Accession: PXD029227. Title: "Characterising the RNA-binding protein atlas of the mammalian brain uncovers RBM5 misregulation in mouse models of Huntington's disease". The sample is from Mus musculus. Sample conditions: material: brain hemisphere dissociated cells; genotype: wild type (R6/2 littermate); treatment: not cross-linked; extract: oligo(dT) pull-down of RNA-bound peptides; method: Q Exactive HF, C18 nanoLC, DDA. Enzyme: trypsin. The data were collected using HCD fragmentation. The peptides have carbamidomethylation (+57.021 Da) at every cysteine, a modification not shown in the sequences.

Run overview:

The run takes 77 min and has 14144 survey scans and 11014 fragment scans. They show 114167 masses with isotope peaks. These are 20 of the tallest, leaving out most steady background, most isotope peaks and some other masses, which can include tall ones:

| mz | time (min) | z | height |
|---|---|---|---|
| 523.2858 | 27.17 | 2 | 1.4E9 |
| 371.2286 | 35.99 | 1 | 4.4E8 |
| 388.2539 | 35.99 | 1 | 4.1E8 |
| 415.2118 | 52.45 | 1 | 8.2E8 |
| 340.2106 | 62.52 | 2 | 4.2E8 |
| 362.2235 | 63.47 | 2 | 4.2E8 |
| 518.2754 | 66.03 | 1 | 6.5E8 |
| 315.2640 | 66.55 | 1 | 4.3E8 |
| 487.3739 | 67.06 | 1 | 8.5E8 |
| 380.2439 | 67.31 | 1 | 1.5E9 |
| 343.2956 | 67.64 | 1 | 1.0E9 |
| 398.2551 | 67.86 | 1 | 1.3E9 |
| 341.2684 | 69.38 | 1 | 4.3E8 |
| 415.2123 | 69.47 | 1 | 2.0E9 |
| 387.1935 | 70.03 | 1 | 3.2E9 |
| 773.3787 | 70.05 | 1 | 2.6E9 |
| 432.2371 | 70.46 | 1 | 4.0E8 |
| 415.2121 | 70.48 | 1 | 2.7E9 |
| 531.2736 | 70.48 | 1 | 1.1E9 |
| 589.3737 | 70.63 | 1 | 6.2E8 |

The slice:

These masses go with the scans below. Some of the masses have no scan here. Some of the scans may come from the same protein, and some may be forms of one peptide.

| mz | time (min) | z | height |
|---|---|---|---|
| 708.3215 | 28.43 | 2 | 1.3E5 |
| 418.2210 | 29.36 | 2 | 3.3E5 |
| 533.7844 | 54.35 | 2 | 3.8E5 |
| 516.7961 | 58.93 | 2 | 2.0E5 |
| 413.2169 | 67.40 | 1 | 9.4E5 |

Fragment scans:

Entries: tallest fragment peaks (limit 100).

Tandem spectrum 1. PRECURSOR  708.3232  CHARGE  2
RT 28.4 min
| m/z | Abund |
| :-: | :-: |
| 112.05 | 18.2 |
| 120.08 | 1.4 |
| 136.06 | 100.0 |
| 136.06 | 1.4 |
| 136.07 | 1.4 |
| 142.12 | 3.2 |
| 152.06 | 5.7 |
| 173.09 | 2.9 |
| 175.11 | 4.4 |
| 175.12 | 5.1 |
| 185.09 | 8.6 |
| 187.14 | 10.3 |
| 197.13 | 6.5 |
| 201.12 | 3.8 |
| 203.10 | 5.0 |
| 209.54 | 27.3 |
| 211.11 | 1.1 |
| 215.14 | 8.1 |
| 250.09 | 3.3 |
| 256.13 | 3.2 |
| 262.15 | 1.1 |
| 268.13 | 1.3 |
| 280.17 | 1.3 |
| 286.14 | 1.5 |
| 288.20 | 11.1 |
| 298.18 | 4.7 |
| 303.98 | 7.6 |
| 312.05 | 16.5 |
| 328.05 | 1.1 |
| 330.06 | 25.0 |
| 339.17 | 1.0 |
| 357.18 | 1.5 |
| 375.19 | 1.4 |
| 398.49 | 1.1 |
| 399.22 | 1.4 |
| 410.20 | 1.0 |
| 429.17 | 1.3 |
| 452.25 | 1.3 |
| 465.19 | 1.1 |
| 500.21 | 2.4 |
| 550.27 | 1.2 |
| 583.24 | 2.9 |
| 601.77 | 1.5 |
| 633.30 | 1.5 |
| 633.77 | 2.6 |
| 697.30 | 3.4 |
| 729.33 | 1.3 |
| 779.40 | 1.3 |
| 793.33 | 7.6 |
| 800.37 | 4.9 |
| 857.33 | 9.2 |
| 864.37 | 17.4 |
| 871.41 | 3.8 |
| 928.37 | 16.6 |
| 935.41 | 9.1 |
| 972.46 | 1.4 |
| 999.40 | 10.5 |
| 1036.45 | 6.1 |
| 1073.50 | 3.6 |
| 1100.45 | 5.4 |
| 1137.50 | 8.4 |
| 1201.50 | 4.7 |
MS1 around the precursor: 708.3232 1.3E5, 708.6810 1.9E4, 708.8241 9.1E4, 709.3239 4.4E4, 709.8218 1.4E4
Peptide matches:
1) ITTTAACM(+15.99)M(+15.99)DLR: 0.99
From: Gamma-aminobutyric acid receptor subunit beta-1 (Gabrb1, P50571) (or a close relative)
Peak labels: y1 at 175.12, a2 at 187.14, b2-H2O at 197.13, b2 at 215.14, y2 at 288.20, b3-H2O at 298.18, TTTA internal at 375.19, b4-H2O at 399.22, y6 2+ at 429.17, y8 2+ at 500.21, y4 at 550.27, y5-CH4SO at 633.30, y5 at 697.30, y6-CH4SO at 793.33, y6 at 857.33, y7-CH4SO at 864.37, y7 at 928.37, y8-CH4SO at 935.41, y8 at 999.40, y9-CH4SO at 1036.45, y9 at 1100.45, y10-CH4SO at 1137.50, y10 at 1201.50

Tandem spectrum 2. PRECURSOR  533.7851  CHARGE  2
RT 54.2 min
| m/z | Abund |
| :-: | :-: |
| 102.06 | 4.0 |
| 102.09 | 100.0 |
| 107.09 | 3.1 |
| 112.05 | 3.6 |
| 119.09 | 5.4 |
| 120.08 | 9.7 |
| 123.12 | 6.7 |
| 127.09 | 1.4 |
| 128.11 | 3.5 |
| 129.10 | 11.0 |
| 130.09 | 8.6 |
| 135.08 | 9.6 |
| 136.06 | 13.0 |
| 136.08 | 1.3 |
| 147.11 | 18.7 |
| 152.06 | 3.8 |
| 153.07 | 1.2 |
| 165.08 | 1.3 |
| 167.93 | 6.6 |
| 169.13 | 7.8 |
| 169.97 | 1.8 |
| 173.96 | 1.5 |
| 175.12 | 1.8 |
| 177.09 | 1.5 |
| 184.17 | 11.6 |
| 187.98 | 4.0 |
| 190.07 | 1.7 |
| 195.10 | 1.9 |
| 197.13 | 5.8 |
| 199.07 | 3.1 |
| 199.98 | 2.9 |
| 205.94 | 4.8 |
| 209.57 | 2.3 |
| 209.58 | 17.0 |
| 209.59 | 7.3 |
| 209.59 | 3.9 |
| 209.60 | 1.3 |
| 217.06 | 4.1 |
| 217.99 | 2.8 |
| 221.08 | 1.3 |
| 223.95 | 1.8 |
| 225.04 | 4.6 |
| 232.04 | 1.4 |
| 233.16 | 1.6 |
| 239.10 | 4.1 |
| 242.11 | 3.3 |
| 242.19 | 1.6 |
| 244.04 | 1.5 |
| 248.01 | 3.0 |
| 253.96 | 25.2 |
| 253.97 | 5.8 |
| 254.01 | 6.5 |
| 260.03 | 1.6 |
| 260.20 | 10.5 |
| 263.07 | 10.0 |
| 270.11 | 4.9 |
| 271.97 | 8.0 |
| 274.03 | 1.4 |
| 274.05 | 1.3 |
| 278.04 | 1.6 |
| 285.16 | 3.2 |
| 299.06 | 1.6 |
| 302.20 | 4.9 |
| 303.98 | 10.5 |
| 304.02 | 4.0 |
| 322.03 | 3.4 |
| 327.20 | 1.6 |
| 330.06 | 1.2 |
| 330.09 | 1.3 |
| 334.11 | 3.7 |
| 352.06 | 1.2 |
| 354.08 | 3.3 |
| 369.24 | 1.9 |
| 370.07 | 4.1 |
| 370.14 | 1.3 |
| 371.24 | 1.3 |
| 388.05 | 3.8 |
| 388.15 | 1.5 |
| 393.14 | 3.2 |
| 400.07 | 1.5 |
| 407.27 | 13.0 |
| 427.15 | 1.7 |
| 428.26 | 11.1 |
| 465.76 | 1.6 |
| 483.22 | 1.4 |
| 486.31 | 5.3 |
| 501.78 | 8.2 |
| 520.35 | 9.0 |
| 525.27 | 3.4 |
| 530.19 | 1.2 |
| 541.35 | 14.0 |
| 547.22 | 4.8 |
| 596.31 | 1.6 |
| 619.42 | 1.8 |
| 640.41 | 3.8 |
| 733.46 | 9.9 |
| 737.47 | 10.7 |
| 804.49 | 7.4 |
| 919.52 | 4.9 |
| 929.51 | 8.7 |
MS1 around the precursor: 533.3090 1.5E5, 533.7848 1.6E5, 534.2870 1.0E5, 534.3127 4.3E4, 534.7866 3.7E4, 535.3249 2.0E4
Peptide matches:
1) M(+15.99)DANVLFLK: 0.99
From: Sulfotransferase 4A1 (Sult4a1, P63046)
Peak labels: F immonium at 120.08, y1-H2O at 129.10, y1-NH3 at 130.09, y1 at 147.11, b2-CH4SO at 199.07, y2-H2O at 242.19, y2 at 260.20, b2 at 263.07, b3-CH4SO at 270.11, b3 at 334.11, y3 at 407.27, b5-CH4SO at 483.22, precursor-CH4SO 2+ at 501.78, y4 at 520.35, precursor-NH3 2+ at 525.27, b5-NH3 at 530.19, b5 at 547.22, b6-CH4SO at 596.31, y5 at 619.42, y6 at 733.46, y7 at 804.49, y8 at 919.52

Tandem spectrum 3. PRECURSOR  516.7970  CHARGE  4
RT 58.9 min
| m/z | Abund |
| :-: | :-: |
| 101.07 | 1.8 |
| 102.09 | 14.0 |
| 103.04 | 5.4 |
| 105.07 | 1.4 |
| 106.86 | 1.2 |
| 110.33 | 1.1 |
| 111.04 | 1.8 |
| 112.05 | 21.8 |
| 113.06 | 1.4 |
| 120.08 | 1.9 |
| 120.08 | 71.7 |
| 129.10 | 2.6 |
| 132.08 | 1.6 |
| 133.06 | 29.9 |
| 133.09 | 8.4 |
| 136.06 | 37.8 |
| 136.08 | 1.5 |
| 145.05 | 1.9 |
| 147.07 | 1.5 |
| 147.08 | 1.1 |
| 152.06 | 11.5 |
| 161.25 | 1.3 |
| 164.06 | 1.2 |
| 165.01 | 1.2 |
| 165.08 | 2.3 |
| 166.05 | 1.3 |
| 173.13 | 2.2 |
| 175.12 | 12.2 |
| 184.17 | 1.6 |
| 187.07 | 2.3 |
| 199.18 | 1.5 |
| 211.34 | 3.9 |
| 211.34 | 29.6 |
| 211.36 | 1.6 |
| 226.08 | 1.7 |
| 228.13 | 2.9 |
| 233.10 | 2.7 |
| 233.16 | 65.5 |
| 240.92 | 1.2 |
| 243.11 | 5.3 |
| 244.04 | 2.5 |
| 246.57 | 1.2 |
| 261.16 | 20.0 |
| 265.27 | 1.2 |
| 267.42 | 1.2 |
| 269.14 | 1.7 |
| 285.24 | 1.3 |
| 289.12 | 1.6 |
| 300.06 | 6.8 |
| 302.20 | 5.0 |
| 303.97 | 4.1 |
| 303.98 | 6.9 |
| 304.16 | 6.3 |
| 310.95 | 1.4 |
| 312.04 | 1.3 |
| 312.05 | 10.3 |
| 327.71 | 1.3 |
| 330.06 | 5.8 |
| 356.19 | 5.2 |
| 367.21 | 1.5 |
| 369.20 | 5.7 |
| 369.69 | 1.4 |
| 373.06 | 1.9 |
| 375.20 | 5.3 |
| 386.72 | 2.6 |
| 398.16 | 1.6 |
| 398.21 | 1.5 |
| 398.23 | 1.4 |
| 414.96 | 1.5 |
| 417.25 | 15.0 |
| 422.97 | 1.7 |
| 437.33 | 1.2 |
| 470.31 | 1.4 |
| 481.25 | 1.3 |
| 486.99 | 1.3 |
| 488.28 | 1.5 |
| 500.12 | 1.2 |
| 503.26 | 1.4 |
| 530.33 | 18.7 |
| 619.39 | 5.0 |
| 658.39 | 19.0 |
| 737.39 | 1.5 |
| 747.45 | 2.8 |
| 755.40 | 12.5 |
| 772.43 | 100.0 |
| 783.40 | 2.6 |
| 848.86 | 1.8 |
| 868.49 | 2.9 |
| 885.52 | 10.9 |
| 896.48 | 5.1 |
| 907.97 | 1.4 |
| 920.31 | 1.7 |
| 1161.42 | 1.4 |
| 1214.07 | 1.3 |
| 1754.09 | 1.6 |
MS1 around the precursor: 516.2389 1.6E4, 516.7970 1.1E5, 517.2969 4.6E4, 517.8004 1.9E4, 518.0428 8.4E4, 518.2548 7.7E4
Peptide matches: unknown

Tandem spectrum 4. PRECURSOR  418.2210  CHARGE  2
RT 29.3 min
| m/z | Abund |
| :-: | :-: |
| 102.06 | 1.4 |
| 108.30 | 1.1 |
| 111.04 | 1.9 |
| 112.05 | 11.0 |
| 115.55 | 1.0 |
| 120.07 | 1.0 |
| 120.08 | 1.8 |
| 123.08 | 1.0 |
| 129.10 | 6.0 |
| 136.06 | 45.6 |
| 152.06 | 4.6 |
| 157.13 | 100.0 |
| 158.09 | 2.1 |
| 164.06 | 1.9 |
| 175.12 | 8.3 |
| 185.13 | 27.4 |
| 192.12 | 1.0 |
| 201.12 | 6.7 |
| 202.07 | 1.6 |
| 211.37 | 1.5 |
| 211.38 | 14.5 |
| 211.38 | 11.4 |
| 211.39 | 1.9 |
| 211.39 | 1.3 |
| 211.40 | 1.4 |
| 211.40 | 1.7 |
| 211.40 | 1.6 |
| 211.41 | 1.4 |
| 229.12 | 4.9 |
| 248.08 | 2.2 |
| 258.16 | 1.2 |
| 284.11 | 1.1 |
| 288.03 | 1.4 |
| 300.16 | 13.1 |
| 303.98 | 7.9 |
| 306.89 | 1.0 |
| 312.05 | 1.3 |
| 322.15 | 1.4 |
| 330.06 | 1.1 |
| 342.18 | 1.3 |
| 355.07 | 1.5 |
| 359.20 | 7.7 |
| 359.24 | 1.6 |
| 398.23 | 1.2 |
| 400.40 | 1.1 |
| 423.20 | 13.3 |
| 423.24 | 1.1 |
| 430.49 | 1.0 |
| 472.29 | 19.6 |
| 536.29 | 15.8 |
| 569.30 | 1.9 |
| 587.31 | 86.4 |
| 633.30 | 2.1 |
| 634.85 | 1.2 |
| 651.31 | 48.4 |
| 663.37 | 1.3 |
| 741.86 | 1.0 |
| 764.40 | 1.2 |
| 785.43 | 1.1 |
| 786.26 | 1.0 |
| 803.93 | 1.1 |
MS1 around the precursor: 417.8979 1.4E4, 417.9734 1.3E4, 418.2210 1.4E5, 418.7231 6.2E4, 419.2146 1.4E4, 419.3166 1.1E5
Peptide matches:
1) ALDLTM(+15.99)R: 0.99
From: Cytochrome b-c1 complex subunit 7 (Uqcrb, Q9D855)
Peak labels: a2 at 157.13, y1-NH3 at 158.09, y1 at 175.12, b2 at 185.13, LD-CO internal at 201.12, LD internal at 229.12, y2-CH4SO at 258.16, b3 at 300.16, y2 at 322.15, y3-CH4SO at 359.20, y3 at 423.20, y4-CH4SO at 472.29, y4 at 536.29, y5-CH4SO at 587.31, y5-H2O at 633.30, y5 at 651.31, y6 at 764.40

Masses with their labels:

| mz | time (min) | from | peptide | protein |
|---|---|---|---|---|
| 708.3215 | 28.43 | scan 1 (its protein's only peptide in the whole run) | ITTTAACM(+15.99)M(+15.99)DLR | Gabrb1 (or a close relative) (rests on one peptide) |
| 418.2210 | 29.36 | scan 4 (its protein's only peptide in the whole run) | ALDLTM(+15.99)R | Uqcrb (rests on one peptide) |
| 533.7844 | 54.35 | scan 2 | M(+15.99)DANVLFLK | Sult4a1 |
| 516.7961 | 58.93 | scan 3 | unassigned | - |
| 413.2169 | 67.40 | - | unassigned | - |